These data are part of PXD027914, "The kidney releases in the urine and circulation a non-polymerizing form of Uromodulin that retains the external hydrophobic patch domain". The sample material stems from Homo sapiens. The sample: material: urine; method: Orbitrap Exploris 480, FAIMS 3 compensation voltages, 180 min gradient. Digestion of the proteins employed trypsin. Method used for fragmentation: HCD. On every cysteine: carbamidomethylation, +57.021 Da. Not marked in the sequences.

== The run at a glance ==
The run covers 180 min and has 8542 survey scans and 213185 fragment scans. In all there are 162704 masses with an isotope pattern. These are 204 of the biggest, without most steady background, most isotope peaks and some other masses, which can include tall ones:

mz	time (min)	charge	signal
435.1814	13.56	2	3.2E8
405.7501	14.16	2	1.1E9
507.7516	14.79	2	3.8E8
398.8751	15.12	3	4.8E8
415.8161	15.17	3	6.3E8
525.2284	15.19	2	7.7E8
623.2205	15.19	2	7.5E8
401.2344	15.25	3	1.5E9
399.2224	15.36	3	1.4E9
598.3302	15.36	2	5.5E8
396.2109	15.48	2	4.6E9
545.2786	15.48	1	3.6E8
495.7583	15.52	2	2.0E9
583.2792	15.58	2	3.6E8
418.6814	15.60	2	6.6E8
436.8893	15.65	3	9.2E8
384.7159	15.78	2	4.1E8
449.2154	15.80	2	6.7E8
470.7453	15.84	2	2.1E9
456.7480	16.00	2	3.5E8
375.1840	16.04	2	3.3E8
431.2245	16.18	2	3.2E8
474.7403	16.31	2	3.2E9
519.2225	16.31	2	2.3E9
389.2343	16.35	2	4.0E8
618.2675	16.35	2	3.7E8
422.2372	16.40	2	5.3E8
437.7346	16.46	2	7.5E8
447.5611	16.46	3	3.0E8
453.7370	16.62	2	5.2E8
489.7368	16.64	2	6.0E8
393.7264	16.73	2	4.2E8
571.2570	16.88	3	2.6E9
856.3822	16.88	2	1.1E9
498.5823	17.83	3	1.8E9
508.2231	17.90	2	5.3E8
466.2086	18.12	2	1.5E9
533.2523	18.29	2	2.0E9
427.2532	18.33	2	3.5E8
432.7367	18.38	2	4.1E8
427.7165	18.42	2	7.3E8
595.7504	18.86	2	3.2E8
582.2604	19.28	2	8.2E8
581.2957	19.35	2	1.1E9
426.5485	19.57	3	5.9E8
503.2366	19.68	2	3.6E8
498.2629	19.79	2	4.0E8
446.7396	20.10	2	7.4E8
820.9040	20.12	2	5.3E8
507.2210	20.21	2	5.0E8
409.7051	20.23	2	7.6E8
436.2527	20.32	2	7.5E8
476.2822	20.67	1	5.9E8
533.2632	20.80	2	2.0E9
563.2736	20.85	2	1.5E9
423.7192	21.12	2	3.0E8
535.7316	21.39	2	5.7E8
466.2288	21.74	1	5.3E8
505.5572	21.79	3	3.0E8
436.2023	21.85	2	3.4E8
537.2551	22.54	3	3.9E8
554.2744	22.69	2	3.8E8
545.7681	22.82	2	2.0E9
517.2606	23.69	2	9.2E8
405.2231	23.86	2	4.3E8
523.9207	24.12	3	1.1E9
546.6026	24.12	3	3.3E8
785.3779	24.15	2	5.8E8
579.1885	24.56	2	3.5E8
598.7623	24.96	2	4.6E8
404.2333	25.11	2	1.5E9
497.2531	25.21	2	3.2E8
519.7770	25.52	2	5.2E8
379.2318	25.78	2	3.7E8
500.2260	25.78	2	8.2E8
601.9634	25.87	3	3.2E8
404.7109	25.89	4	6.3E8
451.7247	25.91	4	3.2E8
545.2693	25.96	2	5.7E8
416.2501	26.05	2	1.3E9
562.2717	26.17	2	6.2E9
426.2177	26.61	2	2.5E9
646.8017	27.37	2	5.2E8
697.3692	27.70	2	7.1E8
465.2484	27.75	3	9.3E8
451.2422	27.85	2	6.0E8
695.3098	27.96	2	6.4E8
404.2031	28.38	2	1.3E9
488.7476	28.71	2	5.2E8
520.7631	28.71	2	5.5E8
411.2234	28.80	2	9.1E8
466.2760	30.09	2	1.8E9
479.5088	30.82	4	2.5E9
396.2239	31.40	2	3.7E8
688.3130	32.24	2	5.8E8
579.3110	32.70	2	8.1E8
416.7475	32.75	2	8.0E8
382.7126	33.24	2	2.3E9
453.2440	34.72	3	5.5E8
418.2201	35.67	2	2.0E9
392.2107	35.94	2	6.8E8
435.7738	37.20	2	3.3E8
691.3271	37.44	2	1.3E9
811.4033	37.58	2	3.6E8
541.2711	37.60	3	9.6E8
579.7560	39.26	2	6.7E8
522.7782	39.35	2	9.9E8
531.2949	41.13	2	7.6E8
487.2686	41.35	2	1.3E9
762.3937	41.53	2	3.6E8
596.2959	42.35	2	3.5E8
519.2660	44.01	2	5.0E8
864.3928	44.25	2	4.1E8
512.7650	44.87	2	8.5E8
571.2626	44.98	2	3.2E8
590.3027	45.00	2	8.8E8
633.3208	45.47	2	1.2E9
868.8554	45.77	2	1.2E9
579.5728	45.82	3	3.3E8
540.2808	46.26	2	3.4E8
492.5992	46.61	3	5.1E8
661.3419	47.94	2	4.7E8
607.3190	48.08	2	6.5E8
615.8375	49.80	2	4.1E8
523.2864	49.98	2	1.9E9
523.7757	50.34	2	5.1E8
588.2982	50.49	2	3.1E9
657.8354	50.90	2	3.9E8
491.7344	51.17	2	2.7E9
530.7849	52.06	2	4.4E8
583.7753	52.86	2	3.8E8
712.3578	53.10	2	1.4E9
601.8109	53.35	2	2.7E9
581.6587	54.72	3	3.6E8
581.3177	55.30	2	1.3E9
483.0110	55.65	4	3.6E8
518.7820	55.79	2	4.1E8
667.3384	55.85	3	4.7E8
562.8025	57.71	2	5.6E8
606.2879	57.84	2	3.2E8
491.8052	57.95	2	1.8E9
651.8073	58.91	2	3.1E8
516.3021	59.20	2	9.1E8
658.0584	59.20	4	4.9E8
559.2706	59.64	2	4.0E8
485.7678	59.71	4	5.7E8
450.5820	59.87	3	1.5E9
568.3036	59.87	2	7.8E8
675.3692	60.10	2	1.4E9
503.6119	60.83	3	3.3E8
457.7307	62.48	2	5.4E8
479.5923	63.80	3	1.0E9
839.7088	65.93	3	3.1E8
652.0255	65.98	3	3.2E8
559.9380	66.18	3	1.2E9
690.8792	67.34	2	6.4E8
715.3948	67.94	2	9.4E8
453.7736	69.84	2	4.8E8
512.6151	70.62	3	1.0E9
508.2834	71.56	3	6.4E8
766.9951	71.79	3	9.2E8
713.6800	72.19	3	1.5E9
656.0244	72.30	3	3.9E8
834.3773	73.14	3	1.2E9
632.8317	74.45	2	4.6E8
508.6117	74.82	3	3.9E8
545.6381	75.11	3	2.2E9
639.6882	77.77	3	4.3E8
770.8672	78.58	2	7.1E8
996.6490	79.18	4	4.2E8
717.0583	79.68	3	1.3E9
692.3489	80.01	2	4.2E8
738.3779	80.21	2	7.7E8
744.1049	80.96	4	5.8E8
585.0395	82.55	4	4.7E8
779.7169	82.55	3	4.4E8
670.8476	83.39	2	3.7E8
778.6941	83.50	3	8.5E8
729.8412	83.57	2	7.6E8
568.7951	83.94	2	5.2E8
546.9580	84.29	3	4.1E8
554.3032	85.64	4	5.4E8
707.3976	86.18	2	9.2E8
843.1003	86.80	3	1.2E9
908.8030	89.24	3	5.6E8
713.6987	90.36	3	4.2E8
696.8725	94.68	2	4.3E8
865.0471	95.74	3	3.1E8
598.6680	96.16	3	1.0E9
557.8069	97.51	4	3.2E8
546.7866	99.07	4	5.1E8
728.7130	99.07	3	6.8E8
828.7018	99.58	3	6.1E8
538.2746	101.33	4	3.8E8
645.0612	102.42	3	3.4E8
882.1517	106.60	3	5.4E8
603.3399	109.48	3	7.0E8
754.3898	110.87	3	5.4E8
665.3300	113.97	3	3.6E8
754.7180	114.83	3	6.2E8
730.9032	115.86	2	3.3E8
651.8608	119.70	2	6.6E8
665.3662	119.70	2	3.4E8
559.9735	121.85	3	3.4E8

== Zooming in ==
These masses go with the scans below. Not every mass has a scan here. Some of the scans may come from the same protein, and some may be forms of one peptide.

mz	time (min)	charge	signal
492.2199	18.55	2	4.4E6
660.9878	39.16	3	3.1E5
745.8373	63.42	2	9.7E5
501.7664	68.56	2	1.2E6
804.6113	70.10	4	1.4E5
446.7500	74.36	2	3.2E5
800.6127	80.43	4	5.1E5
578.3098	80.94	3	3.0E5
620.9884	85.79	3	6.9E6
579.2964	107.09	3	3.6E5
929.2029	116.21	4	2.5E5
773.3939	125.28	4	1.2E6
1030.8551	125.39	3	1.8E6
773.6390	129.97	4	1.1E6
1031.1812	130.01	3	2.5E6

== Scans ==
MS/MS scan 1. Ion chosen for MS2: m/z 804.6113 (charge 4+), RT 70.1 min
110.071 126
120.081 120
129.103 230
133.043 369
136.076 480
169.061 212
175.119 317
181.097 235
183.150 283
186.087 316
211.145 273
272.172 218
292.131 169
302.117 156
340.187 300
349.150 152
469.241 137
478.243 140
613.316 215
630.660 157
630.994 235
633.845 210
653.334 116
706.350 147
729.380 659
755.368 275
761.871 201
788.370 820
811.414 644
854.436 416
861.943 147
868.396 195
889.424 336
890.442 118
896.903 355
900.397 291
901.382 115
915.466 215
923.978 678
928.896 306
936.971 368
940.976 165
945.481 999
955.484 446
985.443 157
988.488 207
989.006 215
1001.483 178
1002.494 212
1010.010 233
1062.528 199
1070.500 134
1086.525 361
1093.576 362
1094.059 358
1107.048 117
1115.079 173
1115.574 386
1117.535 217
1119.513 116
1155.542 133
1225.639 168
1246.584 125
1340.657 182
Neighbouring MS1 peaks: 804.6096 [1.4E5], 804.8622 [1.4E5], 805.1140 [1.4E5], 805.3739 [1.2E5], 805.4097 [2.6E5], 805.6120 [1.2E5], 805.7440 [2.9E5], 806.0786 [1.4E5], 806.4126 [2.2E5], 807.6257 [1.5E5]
Sequence: ESDRPVAVTMCIGPEGDM(ox)HDITPGECAVR
Conf.: 90%
Peak labels: 175.119 (y1), 788.370 (y7), 889.424 (y8), 1002.494 (y9), 1117.535 (y10), 900.397 (y16++), 928.896 (y17++), 985.443 (y18++), 755.368 (b7), 854.436 (b8), 955.484 (b9), 478.243 (b9++), 1086.525 (b10), 896.903 (y17-CH4SO++), 469.241 (b9-H2O++), 110.071 (H immonium), 133.043 (C(cam) immonium)

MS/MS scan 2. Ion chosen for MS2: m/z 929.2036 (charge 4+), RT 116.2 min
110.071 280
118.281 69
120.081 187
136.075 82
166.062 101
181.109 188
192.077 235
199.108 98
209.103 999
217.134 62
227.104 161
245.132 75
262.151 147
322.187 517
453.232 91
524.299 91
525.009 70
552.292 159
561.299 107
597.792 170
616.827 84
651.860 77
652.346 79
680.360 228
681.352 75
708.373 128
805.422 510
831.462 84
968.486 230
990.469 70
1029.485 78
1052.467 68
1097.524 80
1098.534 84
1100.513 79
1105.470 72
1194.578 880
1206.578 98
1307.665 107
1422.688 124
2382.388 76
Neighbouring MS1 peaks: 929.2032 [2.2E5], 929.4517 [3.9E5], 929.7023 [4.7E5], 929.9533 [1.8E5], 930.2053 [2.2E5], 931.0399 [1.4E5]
Sequence: AHLMVQPLGFHAPDCGKEGFVDLPEYPFGLESR
Conf.: 99%
Peak labels: 262.151 (y2), 561.299 (y5), 708.373 (y6), 805.422 (y7), 968.486 (y8), 1097.524 (y9), 1194.578 (y10), 597.792 (y10++), 1307.665 (y11), 1422.688 (y12), 1100.513 (y19++), 1206.578 (y21++), 209.103 (b2), 322.187 (b3), 453.232 (b4), 552.292 (b5), 680.360 (b6), 181.109 (a2), 524.299 (a5), 199.108 (int(PE-CO)), 227.104 (int(PE)), 245.132 (int(LM)), 110.071 (H immonium), 120.081 (F immonium), 136.075 (Y immonium), 1098.534 (y9 M+1)

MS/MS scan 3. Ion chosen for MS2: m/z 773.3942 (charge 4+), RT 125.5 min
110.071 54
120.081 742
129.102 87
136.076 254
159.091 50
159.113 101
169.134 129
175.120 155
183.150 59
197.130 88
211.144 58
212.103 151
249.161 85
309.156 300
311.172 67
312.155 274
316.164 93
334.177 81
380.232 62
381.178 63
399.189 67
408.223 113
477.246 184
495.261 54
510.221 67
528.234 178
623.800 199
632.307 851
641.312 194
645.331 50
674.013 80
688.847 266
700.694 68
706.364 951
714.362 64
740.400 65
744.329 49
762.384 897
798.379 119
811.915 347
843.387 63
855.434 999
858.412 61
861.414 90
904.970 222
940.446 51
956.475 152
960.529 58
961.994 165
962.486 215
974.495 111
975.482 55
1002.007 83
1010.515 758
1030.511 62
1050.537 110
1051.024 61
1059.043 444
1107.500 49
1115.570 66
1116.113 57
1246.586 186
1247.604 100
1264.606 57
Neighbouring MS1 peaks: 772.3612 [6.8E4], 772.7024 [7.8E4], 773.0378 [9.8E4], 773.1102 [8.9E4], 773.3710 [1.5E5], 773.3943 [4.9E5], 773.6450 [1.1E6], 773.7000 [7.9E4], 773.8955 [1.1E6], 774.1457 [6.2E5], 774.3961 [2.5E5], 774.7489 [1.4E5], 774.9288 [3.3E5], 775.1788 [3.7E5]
Sequence: VSFPVDSELPPNVSVFIPPRDSFSGSGTR
Conf.: 99%
Peak labels: 175.120 (y1), 477.246 (y5), 798.379 (y8), 632.307 (y12++), 688.847 (y13++), 762.384 (y14++), 811.915 (y15++), 855.434 (y16++), 904.970 (y17++), 961.994 (y18++), 1010.515 (y19++), 674.013 (y19+++), 1059.043 (y20++), 706.364 (y20+++), 1115.570 (y21++), 334.177 (b3), 645.331 (b6), 861.414 (b8), 974.495 (b9), 1246.586 (y12-NH3), 623.800 (y12-NH3++), 1002.007 (y19-NH3++), 1050.537 (y20-NH3++), 316.164 (b3-H2O), 843.387 (b8-H2O), 956.475 (b9-H2O), 1264.606 (b12-H2O), 159.113 (a2), 169.134 (int(PV-CO)), 183.150 (int(LP-CO)), 197.130 (int(PV)), 211.144 (int(LP)), 212.103 (int(PN)), 309.156 (int(PPN)), 311.172 (int(PNV)), 312.155 (int(PVD)), 399.189 (int(PVDS)), 408.223 (int(PPNV)), 528.234 (int(PVDSE)), 641.312 (int(PVDSEL)), 120.081 (F immonium)

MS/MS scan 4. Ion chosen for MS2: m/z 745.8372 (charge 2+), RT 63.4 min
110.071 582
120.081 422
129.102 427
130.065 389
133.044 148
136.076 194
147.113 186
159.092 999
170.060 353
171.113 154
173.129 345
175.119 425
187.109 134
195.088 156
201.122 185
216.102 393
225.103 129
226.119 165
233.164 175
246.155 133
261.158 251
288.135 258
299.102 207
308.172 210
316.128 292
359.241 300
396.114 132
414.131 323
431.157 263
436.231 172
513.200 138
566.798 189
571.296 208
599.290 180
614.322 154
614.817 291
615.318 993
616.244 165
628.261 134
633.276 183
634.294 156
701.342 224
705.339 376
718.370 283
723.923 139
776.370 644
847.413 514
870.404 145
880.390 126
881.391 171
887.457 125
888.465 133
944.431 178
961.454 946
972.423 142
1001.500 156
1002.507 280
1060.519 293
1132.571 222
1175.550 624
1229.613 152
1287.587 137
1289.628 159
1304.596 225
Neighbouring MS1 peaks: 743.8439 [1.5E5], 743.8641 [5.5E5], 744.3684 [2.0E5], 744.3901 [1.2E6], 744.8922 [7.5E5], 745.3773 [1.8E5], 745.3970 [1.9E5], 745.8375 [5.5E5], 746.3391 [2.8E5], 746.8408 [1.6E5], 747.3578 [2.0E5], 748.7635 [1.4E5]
Sequence: WEDVNAAACDLAR
Conf.: 99%
Peak labels: 175.119 (y1), 246.155 (y2), 359.241 (y3), 634.294 (y5), 705.339 (y6), 776.370 (y7), 847.413 (y8), 961.454 (y9), 1060.519 (y10), 1175.550 (y11), 1304.596 (y12), 316.128 (b2), 431.157 (b3), 944.431 (y9-NH3), 288.135 (a2), 133.044 (C(cam) immonium), 159.092 (W immonium)

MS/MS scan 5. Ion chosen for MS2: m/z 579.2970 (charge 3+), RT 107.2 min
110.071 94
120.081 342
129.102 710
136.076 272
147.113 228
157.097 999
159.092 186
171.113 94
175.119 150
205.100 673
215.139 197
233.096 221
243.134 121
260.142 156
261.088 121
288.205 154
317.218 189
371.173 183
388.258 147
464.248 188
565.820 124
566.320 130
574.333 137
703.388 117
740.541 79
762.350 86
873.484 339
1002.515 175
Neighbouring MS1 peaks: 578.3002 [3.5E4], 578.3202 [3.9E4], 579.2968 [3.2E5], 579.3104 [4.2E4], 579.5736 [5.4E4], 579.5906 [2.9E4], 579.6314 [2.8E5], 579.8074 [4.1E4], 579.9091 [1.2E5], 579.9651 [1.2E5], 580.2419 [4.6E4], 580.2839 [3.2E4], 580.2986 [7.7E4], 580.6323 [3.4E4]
Sequence: TMELMKEGLEWAGLK
Conf.: 99%
Peak labels: 147.113 (y1), 317.218 (y3), 388.258 (y4), 574.333 (y5), 703.388 (y6), 873.484 (y8), 1002.515 (y9), 565.820 (y10++), 233.096 (b2), 129.102 (y1-H2O), 205.100 (a2), 159.092 (W immonium), 566.320 (y10++ M+1)

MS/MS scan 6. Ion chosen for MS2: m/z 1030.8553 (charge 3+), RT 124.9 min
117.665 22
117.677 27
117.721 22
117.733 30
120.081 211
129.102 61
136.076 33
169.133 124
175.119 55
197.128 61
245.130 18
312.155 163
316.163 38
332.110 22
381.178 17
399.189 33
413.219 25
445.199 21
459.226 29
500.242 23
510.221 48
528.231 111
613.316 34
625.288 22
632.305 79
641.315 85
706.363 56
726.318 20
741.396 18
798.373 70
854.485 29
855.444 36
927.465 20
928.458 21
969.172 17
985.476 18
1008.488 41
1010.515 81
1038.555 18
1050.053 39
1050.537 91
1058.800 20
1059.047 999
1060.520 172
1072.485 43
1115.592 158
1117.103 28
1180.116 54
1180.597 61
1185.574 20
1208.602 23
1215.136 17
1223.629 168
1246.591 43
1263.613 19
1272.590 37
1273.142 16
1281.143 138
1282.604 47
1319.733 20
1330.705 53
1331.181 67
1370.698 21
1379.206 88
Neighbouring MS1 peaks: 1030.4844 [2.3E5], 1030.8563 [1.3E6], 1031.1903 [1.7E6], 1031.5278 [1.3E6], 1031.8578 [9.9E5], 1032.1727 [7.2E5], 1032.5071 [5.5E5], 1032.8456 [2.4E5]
The same neutral mass as scan 3, at another charge. Shared peaks include that scan's y1, y8, y12++, y16++, y19++, y20++ and y21++.
Sequence: VSFPVDSELPPNVSVFIPPRDSFSGSGTR
Conf.: 90%
Peak labels: 175.119 (y1), 798.373 (y8), 1263.613 (y12), 632.305 (y12++), 855.444 (y16++), 1010.515 (y19++), 1059.047 (y20++), 1115.592 (y21++), 1180.116 (y22++), 1223.629 (y23++), 1281.143 (y24++), 1379.206 (y26++), 459.226 (y5-H2O), 1246.591 (y12-NH3), 1050.053 (y20-H2O++), 1050.537 (y20-NH3++), 1215.136 (y23-NH3++), 316.163 (b3-H2O), 413.219 (b4-H2O), 1370.698 (b26-H2O++), 169.133 (int(PV-CO)), 197.128 (int(PV)), 245.130 (int(FP)), 312.155 (int(PVD)), 332.110 (int(DSE)), 399.189 (int(PVDS)), 528.231 (int(PVDSE)), 641.315 (int(PVDSEL)), 120.081 (F immonium)

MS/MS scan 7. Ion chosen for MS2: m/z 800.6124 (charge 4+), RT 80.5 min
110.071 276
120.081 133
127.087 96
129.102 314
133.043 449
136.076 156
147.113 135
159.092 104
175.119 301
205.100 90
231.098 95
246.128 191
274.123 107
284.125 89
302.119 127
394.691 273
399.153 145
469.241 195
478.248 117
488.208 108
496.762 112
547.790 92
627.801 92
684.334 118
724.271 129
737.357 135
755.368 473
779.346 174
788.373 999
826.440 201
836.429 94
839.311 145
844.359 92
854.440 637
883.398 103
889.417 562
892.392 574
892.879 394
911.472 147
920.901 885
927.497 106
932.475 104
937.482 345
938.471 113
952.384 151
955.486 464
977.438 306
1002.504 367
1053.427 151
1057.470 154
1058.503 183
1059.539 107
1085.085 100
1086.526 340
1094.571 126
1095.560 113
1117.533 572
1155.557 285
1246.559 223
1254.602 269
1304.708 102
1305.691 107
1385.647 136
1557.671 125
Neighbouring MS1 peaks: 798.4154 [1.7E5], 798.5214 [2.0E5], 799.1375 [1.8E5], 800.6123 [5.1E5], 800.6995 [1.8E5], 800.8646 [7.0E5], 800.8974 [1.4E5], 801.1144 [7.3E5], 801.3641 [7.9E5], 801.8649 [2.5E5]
Compared with scan 1, the neutral mass is about 16.00 Da lighter. The peaks in common include that scan's b9, b9++, b10, y1, y7, y8, y9 and y10. Moved by the same mass, divided by the ion's charge: scan 1's y16++ to 892.392, y17++ to 920.901, y18++ to 977.438.
Sequence: ESDRPVAVTMCIGPEGDMHDITPGECAVR
Conf.: 99%
Peak labels: 175.119 (y1), 788.373 (y7), 394.691 (y7++), 889.417 (y8), 1002.504 (y9), 1117.533 (y10), 1254.602 (y11), 627.801 (y11++), 1385.647 (y12), 1557.671 (y14), 779.346 (y14++), 892.392 (y16++), 920.901 (y17++), 977.438 (y18++), 1057.470 (y19++), 488.208 (b4), 684.334 (b6), 755.368 (b7), 854.440 (b8), 955.486 (b9), 478.248 (b9++), 1086.526 (b10), 1246.559 (b11), 883.398 (y16-H2O++), 737.357 (b7-H2O), 836.429 (b8-H2O), 937.482 (b9-H2O), 938.471 (b9-NH3), 469.241 (b9-H2O++), 826.440 (a8), 927.497 (a9), 246.128 (int(CI-CO)), 274.123 (int(CI)), 284.125 (int(GPE)), 399.153 (int(PEGD)), 110.071 (H immonium), 133.043 (C(cam) immonium)

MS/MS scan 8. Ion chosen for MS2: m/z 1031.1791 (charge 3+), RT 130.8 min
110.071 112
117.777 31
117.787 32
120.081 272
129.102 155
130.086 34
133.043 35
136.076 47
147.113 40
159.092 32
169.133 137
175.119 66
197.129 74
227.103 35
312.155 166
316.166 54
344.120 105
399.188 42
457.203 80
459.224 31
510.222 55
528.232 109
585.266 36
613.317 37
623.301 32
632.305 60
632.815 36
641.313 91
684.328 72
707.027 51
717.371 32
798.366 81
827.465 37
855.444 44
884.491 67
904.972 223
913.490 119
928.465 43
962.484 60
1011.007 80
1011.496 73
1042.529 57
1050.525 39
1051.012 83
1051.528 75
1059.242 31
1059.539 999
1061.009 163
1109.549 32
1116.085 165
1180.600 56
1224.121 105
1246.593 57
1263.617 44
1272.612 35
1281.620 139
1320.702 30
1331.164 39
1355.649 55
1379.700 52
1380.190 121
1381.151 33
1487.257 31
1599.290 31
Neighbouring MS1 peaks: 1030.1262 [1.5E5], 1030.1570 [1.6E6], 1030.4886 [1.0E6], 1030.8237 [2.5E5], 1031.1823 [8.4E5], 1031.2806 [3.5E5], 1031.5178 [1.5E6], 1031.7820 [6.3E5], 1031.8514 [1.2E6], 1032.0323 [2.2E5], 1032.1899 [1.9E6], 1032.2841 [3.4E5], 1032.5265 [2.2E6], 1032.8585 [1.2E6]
Relative to scan 3, this peptide measures about 0.97 Da heavier. Shared peaks include scan 3's y1, y8, y12++, y16++ and y17++. Shifted by that mass, divided by the ion's charge: that scan's y18++ to 962.484, y19++ to 1011.007, y20++ to 1059.539.
Sequence: VSFPVDSELPPN(deam)VSVFIPPRDSFSGSGTR
Conf.: 99%
Peak labels: 175.119 (y1), 798.366 (y8), 457.203 (y9++), 1263.617 (y12), 632.305 (y12++), 855.444 (y16++), 904.972 (y17++), 962.484 (y18++), 1011.007 (y19++), 1059.539 (y20++), 1116.085 (y21++), 1180.600 (y22++), 1224.121 (y23++), 1281.620 (y24++), 1331.164 (y25++), 1379.700 (y26++), 1380.190 (b26++), 459.224 (y5-H2O), 1246.593 (y12-NH3), 623.301 (y12-H2O++), 1050.525 (y20-H2O++), 1051.012 (y20-NH3++), 1272.612 (y24-H2O++), 316.166 (b3-H2O), 169.133 (int(PV-CO)), 197.129 (int(PV)), 312.155 (int(PVD)), 399.188 (int(PVDS)), 528.232 (int(PVDSE)), 641.313 (int(PVDSEL)), 120.081 (F immonium)

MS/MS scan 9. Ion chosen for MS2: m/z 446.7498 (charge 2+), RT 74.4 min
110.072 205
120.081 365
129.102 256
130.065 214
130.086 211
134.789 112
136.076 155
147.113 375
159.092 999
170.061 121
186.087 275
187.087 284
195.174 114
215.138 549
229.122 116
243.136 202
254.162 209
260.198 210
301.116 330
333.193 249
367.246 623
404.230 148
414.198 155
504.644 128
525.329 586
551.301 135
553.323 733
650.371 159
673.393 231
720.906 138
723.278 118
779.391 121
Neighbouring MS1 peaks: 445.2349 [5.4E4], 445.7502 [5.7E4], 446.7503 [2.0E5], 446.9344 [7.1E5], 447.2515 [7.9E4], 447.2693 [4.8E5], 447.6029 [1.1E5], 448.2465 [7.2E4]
Sequence: LEVFAWK
Conf.: 99%
Peak labels: 147.113 (y1), 333.193 (y2), 404.230 (y3), 551.301 (y4), 650.371 (y5), 243.136 (b2), 129.102 (y1-H2O), 130.086 (y1-NH3), 215.138 (a2), 120.081 (F immonium), 159.092 (W immonium)

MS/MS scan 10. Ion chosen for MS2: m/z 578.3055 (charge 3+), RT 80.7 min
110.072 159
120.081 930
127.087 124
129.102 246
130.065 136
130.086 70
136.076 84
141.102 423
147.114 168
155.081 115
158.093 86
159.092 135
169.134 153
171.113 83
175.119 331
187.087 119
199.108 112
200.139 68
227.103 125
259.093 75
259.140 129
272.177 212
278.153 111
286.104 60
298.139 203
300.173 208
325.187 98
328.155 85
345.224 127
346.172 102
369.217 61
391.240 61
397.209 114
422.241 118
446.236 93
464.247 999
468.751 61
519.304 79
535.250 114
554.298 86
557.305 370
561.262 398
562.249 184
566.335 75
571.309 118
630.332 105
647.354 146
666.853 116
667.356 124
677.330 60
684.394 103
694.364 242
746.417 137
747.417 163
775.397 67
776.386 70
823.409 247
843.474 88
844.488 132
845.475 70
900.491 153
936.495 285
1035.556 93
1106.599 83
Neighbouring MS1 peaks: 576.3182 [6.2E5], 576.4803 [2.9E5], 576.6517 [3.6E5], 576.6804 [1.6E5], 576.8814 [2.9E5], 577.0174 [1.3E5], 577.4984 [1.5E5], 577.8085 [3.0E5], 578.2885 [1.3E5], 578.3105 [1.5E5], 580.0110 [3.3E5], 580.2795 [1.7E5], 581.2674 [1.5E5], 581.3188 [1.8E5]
Sequence: LWTPEAVIEHPDAVR
Conf.: 99%
Peak labels: 175.119 (y1), 345.224 (y3), 557.305 (y5), 694.364 (y6), 823.409 (y7), 936.495 (y8), 468.751 (y8++), 1035.556 (y9), 1106.599 (y10), 666.853 (y12++), 300.173 (b2), 158.093 (y1-NH3), 677.330 (y6-NH3), 272.177 (a2), 298.139 (int(PEA)), 397.209 (int(PEAV)), 110.072 (H immonium), 159.092 (W immonium), 667.356 (y12++ M+1)

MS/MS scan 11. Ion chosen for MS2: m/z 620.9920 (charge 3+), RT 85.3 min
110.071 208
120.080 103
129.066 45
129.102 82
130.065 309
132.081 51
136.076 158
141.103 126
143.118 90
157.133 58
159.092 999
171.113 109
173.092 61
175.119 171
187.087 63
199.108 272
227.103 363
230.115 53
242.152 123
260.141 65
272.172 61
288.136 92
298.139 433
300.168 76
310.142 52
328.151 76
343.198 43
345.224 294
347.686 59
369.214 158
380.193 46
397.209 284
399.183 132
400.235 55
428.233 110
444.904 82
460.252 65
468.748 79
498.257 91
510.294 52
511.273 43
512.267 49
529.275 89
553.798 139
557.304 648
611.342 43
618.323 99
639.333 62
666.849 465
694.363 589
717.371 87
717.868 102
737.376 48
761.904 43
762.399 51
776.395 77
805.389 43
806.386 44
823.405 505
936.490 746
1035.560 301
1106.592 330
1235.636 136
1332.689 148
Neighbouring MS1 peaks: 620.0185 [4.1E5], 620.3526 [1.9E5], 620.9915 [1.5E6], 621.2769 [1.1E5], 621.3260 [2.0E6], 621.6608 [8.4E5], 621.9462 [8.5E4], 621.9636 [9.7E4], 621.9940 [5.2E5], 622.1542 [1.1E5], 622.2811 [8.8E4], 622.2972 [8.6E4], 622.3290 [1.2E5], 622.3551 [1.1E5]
Compared with scan 10, this peptide measures about 128.06 Da heavier. The peaks in common include scan 10's y5, y6, y7, y8, y8++, y9, y10 and y12++. Moved by the same mass: scan 10's b2 to 428.233 (b4 here).
Sequence: AGLWTPEAVIEHPDAVR
Conf.: 99%
Peak labels: 175.119 (y1), 345.224 (y3), 460.252 (y4), 557.304 (y5), 694.363 (y6), 347.686 (y6++), 823.405 (y7), 936.490 (y8), 468.748 (y8++), 1035.560 (y9), 1106.592 (y10), 553.798 (y10++), 1235.636 (y11), 618.323 (y11++), 1332.689 (y12), 666.849 (y12++), 717.371 (y13++), 129.066 (b2), 242.152 (b3), 428.233 (b4), 529.275 (b5), 805.389 (y7-H2O), 806.386 (y7-NH3), 400.235 (a4), 143.118 (int(GL-CO)), 171.113 (int(GL)), 199.108 (int(TP)), 227.103 (int(PE)), 260.141 (int(WT-CO)), 288.136 (int(WT)), 298.139 (int(PEA)), 300.168 (int(LW)), 310.142 (int(TPE-H2O)), 328.151 (int(TPE)), 380.193 (int(IEH)), 397.209 (int(PEAV)), 510.294 (int(PEAVI)), 639.333 (int(PEAVIE)), 110.071 (H immonium), 159.092 (W immonium), 717.868 (y13++ M+1)

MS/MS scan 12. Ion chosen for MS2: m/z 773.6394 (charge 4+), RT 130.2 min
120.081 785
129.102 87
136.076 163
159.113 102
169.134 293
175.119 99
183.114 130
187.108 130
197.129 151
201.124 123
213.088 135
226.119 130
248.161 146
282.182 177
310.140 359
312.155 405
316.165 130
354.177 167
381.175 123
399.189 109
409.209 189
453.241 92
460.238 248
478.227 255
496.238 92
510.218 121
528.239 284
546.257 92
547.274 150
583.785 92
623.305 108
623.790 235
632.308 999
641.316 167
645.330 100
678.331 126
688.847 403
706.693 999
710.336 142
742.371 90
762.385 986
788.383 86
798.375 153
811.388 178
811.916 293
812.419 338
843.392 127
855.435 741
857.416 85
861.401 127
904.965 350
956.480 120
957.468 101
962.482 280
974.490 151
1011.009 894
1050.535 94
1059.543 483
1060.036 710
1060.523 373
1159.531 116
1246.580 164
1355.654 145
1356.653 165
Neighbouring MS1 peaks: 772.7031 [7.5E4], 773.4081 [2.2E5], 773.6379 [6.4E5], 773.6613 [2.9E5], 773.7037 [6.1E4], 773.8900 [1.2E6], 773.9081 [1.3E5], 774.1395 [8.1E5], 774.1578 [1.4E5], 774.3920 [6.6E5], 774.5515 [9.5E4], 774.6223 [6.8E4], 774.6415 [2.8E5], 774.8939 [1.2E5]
Same neutral mass as scan 8, at another charge. The peaks in common include that scan's y1, y8, y12++, y16++, y17++, y18++, y19++ and y20++.
Sequence: VSFPVDSELPPN(deam)VSVFIPPRDSFSGSGTR
Conf.: 98%
Peak labels: 175.119 (y1), 798.375 (y8), 583.785 (y11++), 632.308 (y12++), 688.847 (y13++), 762.385 (y14++), 811.916 (y15++), 855.435 (y16++), 904.965 (y17++), 962.482 (y18++), 1011.009 (y19++), 1059.543 (y20++), 706.693 (y20+++), 187.108 (b2), 645.330 (b6), 861.401 (b8), 974.490 (b9), 1246.580 (y12-NH3), 623.305 (y12-H2O++), 623.790 (y12-NH3++), 1050.535 (y20-H2O++), 316.165 (b3-H2O), 843.392 (b8-H2O), 956.480 (b9-H2O), 159.113 (a2), 169.134 (int(PV-CO)), 197.129 (int(PV)), 213.088 (int(PN(deam))), 310.140 (int(PPN(deam))), 312.155 (int(PVD)), 399.189 (int(PVDS)), 409.209 (int(PPN(deam)V)), 496.238 (int(PPN(deam)VS)), 641.316 (int(PVDSEL)), 120.081 (F immonium), 812.419 (y15++ M+1), 1060.036 (y20++ M+1)

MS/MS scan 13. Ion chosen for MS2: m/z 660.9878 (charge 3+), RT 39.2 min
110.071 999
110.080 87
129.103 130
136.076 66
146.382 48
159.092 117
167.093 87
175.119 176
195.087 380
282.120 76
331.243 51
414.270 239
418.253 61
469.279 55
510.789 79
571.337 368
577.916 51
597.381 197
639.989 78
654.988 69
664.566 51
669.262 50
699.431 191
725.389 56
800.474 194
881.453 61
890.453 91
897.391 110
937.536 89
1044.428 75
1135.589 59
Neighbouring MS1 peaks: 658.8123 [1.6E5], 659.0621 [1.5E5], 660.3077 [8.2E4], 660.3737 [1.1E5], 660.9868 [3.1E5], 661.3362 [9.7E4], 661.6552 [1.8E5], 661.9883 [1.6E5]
Sequence: HGSWGSGLDM(ox)HTKPWIR
Conf.: 99%
Peak labels: 175.119 (y1), 571.337 (y4), 699.431 (y5), 800.474 (y6), 937.536 (y7), 469.279 (y7++), 195.087 (b2), 282.120 (b3), 669.262 (b7), 897.391 (b9), 1044.428 (b10), 167.093 (a2), 654.988 (p-H2O+++), 110.071 (H immonium), 159.092 (W immonium)

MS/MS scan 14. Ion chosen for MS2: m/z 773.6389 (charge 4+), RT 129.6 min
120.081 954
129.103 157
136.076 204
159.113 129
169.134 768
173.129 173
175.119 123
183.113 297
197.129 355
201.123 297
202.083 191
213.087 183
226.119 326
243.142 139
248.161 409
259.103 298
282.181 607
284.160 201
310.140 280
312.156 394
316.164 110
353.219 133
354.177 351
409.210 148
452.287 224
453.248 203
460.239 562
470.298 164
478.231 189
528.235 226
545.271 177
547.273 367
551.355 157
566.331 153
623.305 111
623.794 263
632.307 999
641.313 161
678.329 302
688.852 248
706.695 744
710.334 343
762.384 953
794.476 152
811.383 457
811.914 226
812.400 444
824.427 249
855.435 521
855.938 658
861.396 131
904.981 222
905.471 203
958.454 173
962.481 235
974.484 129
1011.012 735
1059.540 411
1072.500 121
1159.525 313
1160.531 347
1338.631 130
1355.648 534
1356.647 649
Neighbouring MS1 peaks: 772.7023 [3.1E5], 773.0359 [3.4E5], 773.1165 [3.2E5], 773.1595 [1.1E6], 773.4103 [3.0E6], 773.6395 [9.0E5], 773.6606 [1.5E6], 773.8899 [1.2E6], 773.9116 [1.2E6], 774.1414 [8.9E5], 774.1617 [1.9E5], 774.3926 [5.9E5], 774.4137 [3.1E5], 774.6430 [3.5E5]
Same precursor as scan 12. Shared peaks include that scan's y14++, y15++, y16++, y17++, y18++, y19++, y20++ and y20+++.
Sequence: VSFPVDSELPPN(deam)VSVFIPPRDSFSGSGTR
Conf.: 85%
Peak labels: 175.119 (y1), 632.307 (y12++), 688.852 (y13++), 762.384 (y14++), 811.914 (y15++), 855.435 (y16++), 904.981 (y17++), 962.481 (y18++), 1011.012 (y19++), 1059.540 (y20++), 706.695 (y20+++), 861.396 (b8), 974.484 (b9), 623.305 (y12-H2O++), 623.794 (y12-NH3++), 316.164 (b3-H2O), 159.113 (a2), 202.083 (int(GSG)), 310.140 (int(PPN(deam))), 312.156 (int(PVD)), 409.210 (int(PPN(deam)V)), 528.235 (int(PVDSE)), 641.313 (int(PVDSEL)), 120.081 (F immonium), 855.938 (y16++ M+1)

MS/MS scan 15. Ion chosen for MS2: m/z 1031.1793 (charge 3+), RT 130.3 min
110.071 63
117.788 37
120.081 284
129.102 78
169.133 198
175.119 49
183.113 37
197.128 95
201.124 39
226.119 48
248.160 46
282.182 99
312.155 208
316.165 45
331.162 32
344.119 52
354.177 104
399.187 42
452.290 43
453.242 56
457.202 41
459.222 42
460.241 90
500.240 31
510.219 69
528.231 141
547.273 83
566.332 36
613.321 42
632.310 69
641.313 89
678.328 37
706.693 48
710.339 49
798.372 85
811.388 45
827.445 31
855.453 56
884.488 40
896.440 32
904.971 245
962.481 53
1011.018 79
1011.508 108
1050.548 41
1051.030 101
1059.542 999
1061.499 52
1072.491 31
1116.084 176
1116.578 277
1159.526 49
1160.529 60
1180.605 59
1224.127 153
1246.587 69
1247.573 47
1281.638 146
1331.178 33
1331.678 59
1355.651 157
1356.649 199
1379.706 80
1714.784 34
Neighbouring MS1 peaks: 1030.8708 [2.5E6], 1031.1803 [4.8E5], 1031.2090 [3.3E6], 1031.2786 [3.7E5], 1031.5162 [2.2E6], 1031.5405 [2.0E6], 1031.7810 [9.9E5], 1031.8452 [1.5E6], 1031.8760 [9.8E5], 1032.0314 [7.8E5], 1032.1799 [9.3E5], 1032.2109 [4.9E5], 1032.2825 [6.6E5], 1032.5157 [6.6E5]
Same precursor as scan 8. Recurring here: that scan's y19++, y20++, y21++, y22++, y23++, y24++, y25++ and y26++.
Sequence: VSFPVDSELPPN(deam)VSVFIPPRDSFSGSGTR
Conf.: 98%
Peak labels: 175.119 (y1), 798.372 (y8), 457.202 (y9++), 632.310 (y12++), 855.453 (y16++), 904.971 (y17++), 962.481 (y18++), 1011.018 (y19++), 1059.542 (y20++), 1116.084 (y21++), 1180.605 (y22++), 1224.127 (y23++), 1281.638 (y24++), 1331.178 (y25++), 1379.706 (y26++), 459.222 (y5-H2O), 1246.587 (y12-NH3), 896.440 (y17-NH3++), 1050.548 (y20-H2O++), 1051.030 (y20-NH3++), 316.165 (b3-H2O), 169.133 (int(PV-CO)), 197.128 (int(PV)), 312.155 (int(PVD)), 399.187 (int(PVDS)), 528.231 (int(PVDSE)), 120.081 (F immonium), 1116.578 (y21++ M+1), 1331.678 (y25++ M+1)

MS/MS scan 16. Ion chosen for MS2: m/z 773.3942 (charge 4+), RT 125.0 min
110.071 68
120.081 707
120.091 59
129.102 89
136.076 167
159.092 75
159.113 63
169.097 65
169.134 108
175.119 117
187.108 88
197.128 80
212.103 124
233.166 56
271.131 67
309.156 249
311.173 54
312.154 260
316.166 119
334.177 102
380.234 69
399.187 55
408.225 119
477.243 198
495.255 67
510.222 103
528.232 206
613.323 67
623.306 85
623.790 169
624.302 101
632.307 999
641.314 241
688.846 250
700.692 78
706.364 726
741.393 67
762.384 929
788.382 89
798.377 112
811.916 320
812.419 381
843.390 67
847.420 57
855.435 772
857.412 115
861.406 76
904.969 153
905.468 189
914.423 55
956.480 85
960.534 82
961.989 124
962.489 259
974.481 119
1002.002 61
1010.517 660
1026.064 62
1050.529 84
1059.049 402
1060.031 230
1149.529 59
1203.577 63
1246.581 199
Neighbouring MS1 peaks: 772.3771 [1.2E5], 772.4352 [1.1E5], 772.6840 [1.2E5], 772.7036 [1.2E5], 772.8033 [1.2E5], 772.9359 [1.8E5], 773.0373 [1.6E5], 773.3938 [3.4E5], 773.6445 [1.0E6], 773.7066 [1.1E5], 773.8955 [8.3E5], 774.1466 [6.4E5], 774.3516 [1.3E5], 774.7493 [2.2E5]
Same precursor as scan 3. Shared peaks include that scan's y14++, y15++, y16++, y17++, y18++, y19++, y20++ and y20+++.
Sequence: VSFPVDSELPPNVSVFIPPRDSFSGSGTR
Conf.: 99%
Peak labels: 175.119 (y1), 477.243 (y5), 798.377 (y8), 632.307 (y12++), 688.846 (y13++), 762.384 (y14++), 811.916 (y15++), 855.435 (y16++), 904.969 (y17++), 961.989 (y18++), 1010.517 (y19++), 1059.049 (y20++), 706.364 (y20+++), 187.108 (b2), 334.177 (b3), 861.406 (b8), 974.481 (b9), 1149.529 (y11-NH3), 1246.581 (y12-NH3), 623.306 (y12-H2O++), 623.790 (y12-NH3++), 1002.002 (y19-NH3++), 1050.529 (y20-NH3++), 169.097 (b2-H2O), 316.166 (b3-H2O), 843.390 (b8-H2O), 956.480 (b9-H2O), 159.113 (a2), 169.134 (int(PV-CO)), 197.128 (int(PV)), 212.103 (int(PN)), 309.156 (int(PPN)), 311.173 (int(PNV)), 312.154 (int(PVD)), 399.187 (int(PVDS)), 408.225 (int(PPNV)), 495.255 (int(PPNVS)), 528.232 (int(PVDSE)), 641.314 (int(PVDSEL)), 120.081 (F immonium), 812.419 (y15++ M+1), 905.468 (y17++ M+1), 962.489 (y18++ M+1)

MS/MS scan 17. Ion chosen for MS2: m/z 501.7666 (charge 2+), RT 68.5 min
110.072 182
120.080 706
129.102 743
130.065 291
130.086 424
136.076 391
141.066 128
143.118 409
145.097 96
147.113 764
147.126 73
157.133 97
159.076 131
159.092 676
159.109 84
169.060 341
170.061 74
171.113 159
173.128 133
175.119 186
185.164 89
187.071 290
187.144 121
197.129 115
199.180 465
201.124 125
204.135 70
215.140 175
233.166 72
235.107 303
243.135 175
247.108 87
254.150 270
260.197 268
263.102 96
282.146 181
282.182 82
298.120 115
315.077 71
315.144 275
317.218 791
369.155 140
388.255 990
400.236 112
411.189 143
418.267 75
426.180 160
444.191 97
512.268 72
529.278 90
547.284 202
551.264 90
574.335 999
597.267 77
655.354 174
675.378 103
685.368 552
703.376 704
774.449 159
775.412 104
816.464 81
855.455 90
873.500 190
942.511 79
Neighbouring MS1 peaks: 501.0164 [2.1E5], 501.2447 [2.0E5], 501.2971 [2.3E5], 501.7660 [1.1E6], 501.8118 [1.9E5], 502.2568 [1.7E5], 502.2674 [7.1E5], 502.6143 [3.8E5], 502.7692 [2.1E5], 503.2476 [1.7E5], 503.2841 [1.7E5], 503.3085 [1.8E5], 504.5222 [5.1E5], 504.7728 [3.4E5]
Compared with scan 5, the neutral mass is about 733.35 Da lighter. The peaks in common include that scan's y1, y3, y4, y5 and y6.
Sequence: EGLEWAGLK
Conf.: 99%
Peak labels: 147.113 (y1), 260.197 (y2), 317.218 (y3), 388.255 (y4), 574.335 (y5), 703.376 (y6), 816.464 (y7), 187.071 (b2), 129.102 (y1-H2O), 130.086 (y1-NH3), 685.368 (y6-H2O), 169.060 (b2-H2O), 282.146 (b3-H2O), 411.189 (b4-H2O), 597.267 (b5-H2O), 159.076 (a2), 143.118 (int(GL-CO)), 171.113 (int(GL)), 215.140 (int(LE-CO)), 243.135 (int(LE)), 315.144 (int(WAG)), 444.191 (int(EWAG)), 159.092 (W immonium)

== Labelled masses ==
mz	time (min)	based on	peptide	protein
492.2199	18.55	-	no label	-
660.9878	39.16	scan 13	HGSWGSGLDM(ox)HTKPWIR	BHMT2
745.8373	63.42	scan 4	WEDVNAAACDLAR	BHMT2
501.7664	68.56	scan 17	EGLEWAGLK	BHMT2
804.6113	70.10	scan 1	ESDRPVAVTMCIGPEGDM(ox)HDITPGECAVR	BHMT2
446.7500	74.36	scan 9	LEVFAWK	BHMT2
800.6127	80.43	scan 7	ESDRPVAVTMCIGPEGDMHDITPGECAVR	BHMT2
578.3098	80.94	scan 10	LWTPEAVIEHPDAVR	BHMT2
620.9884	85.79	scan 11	AGLWTPEAVIEHPDAVR	BHMT2
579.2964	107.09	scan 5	TMELMKEGLEWAGLK	BHMT2
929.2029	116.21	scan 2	AHLMVQPLGFHAPDCGKEGFVDLPEYPFGLESR	BHMT2
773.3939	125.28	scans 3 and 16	VSFPVDSELPPNVSVFIPPRDSFSGSGTR	-
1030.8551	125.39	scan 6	VSFPVDSELPPNVSVFIPPRDSFSGSGTR	-
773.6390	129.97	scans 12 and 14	VSFPVDSELPPN(deam)VSVFIPPRDSFSGSGTR	-
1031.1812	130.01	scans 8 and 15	VSFPVDSELPPN(deam)VSVFIPPRDSFSGSGTR	-

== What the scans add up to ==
- Scans 1, 2, 4, 5, 7, 9, 10, 11, 13 and 17: 9 peptides of S-methylmethionine--homocysteine S-methyltransferase BHMT2 (BHMT2, Q9H2M3). These scans cover residues 41-57, 87-99, 136-142, 167-195, 218-265 and 319-335 of its 363 residues.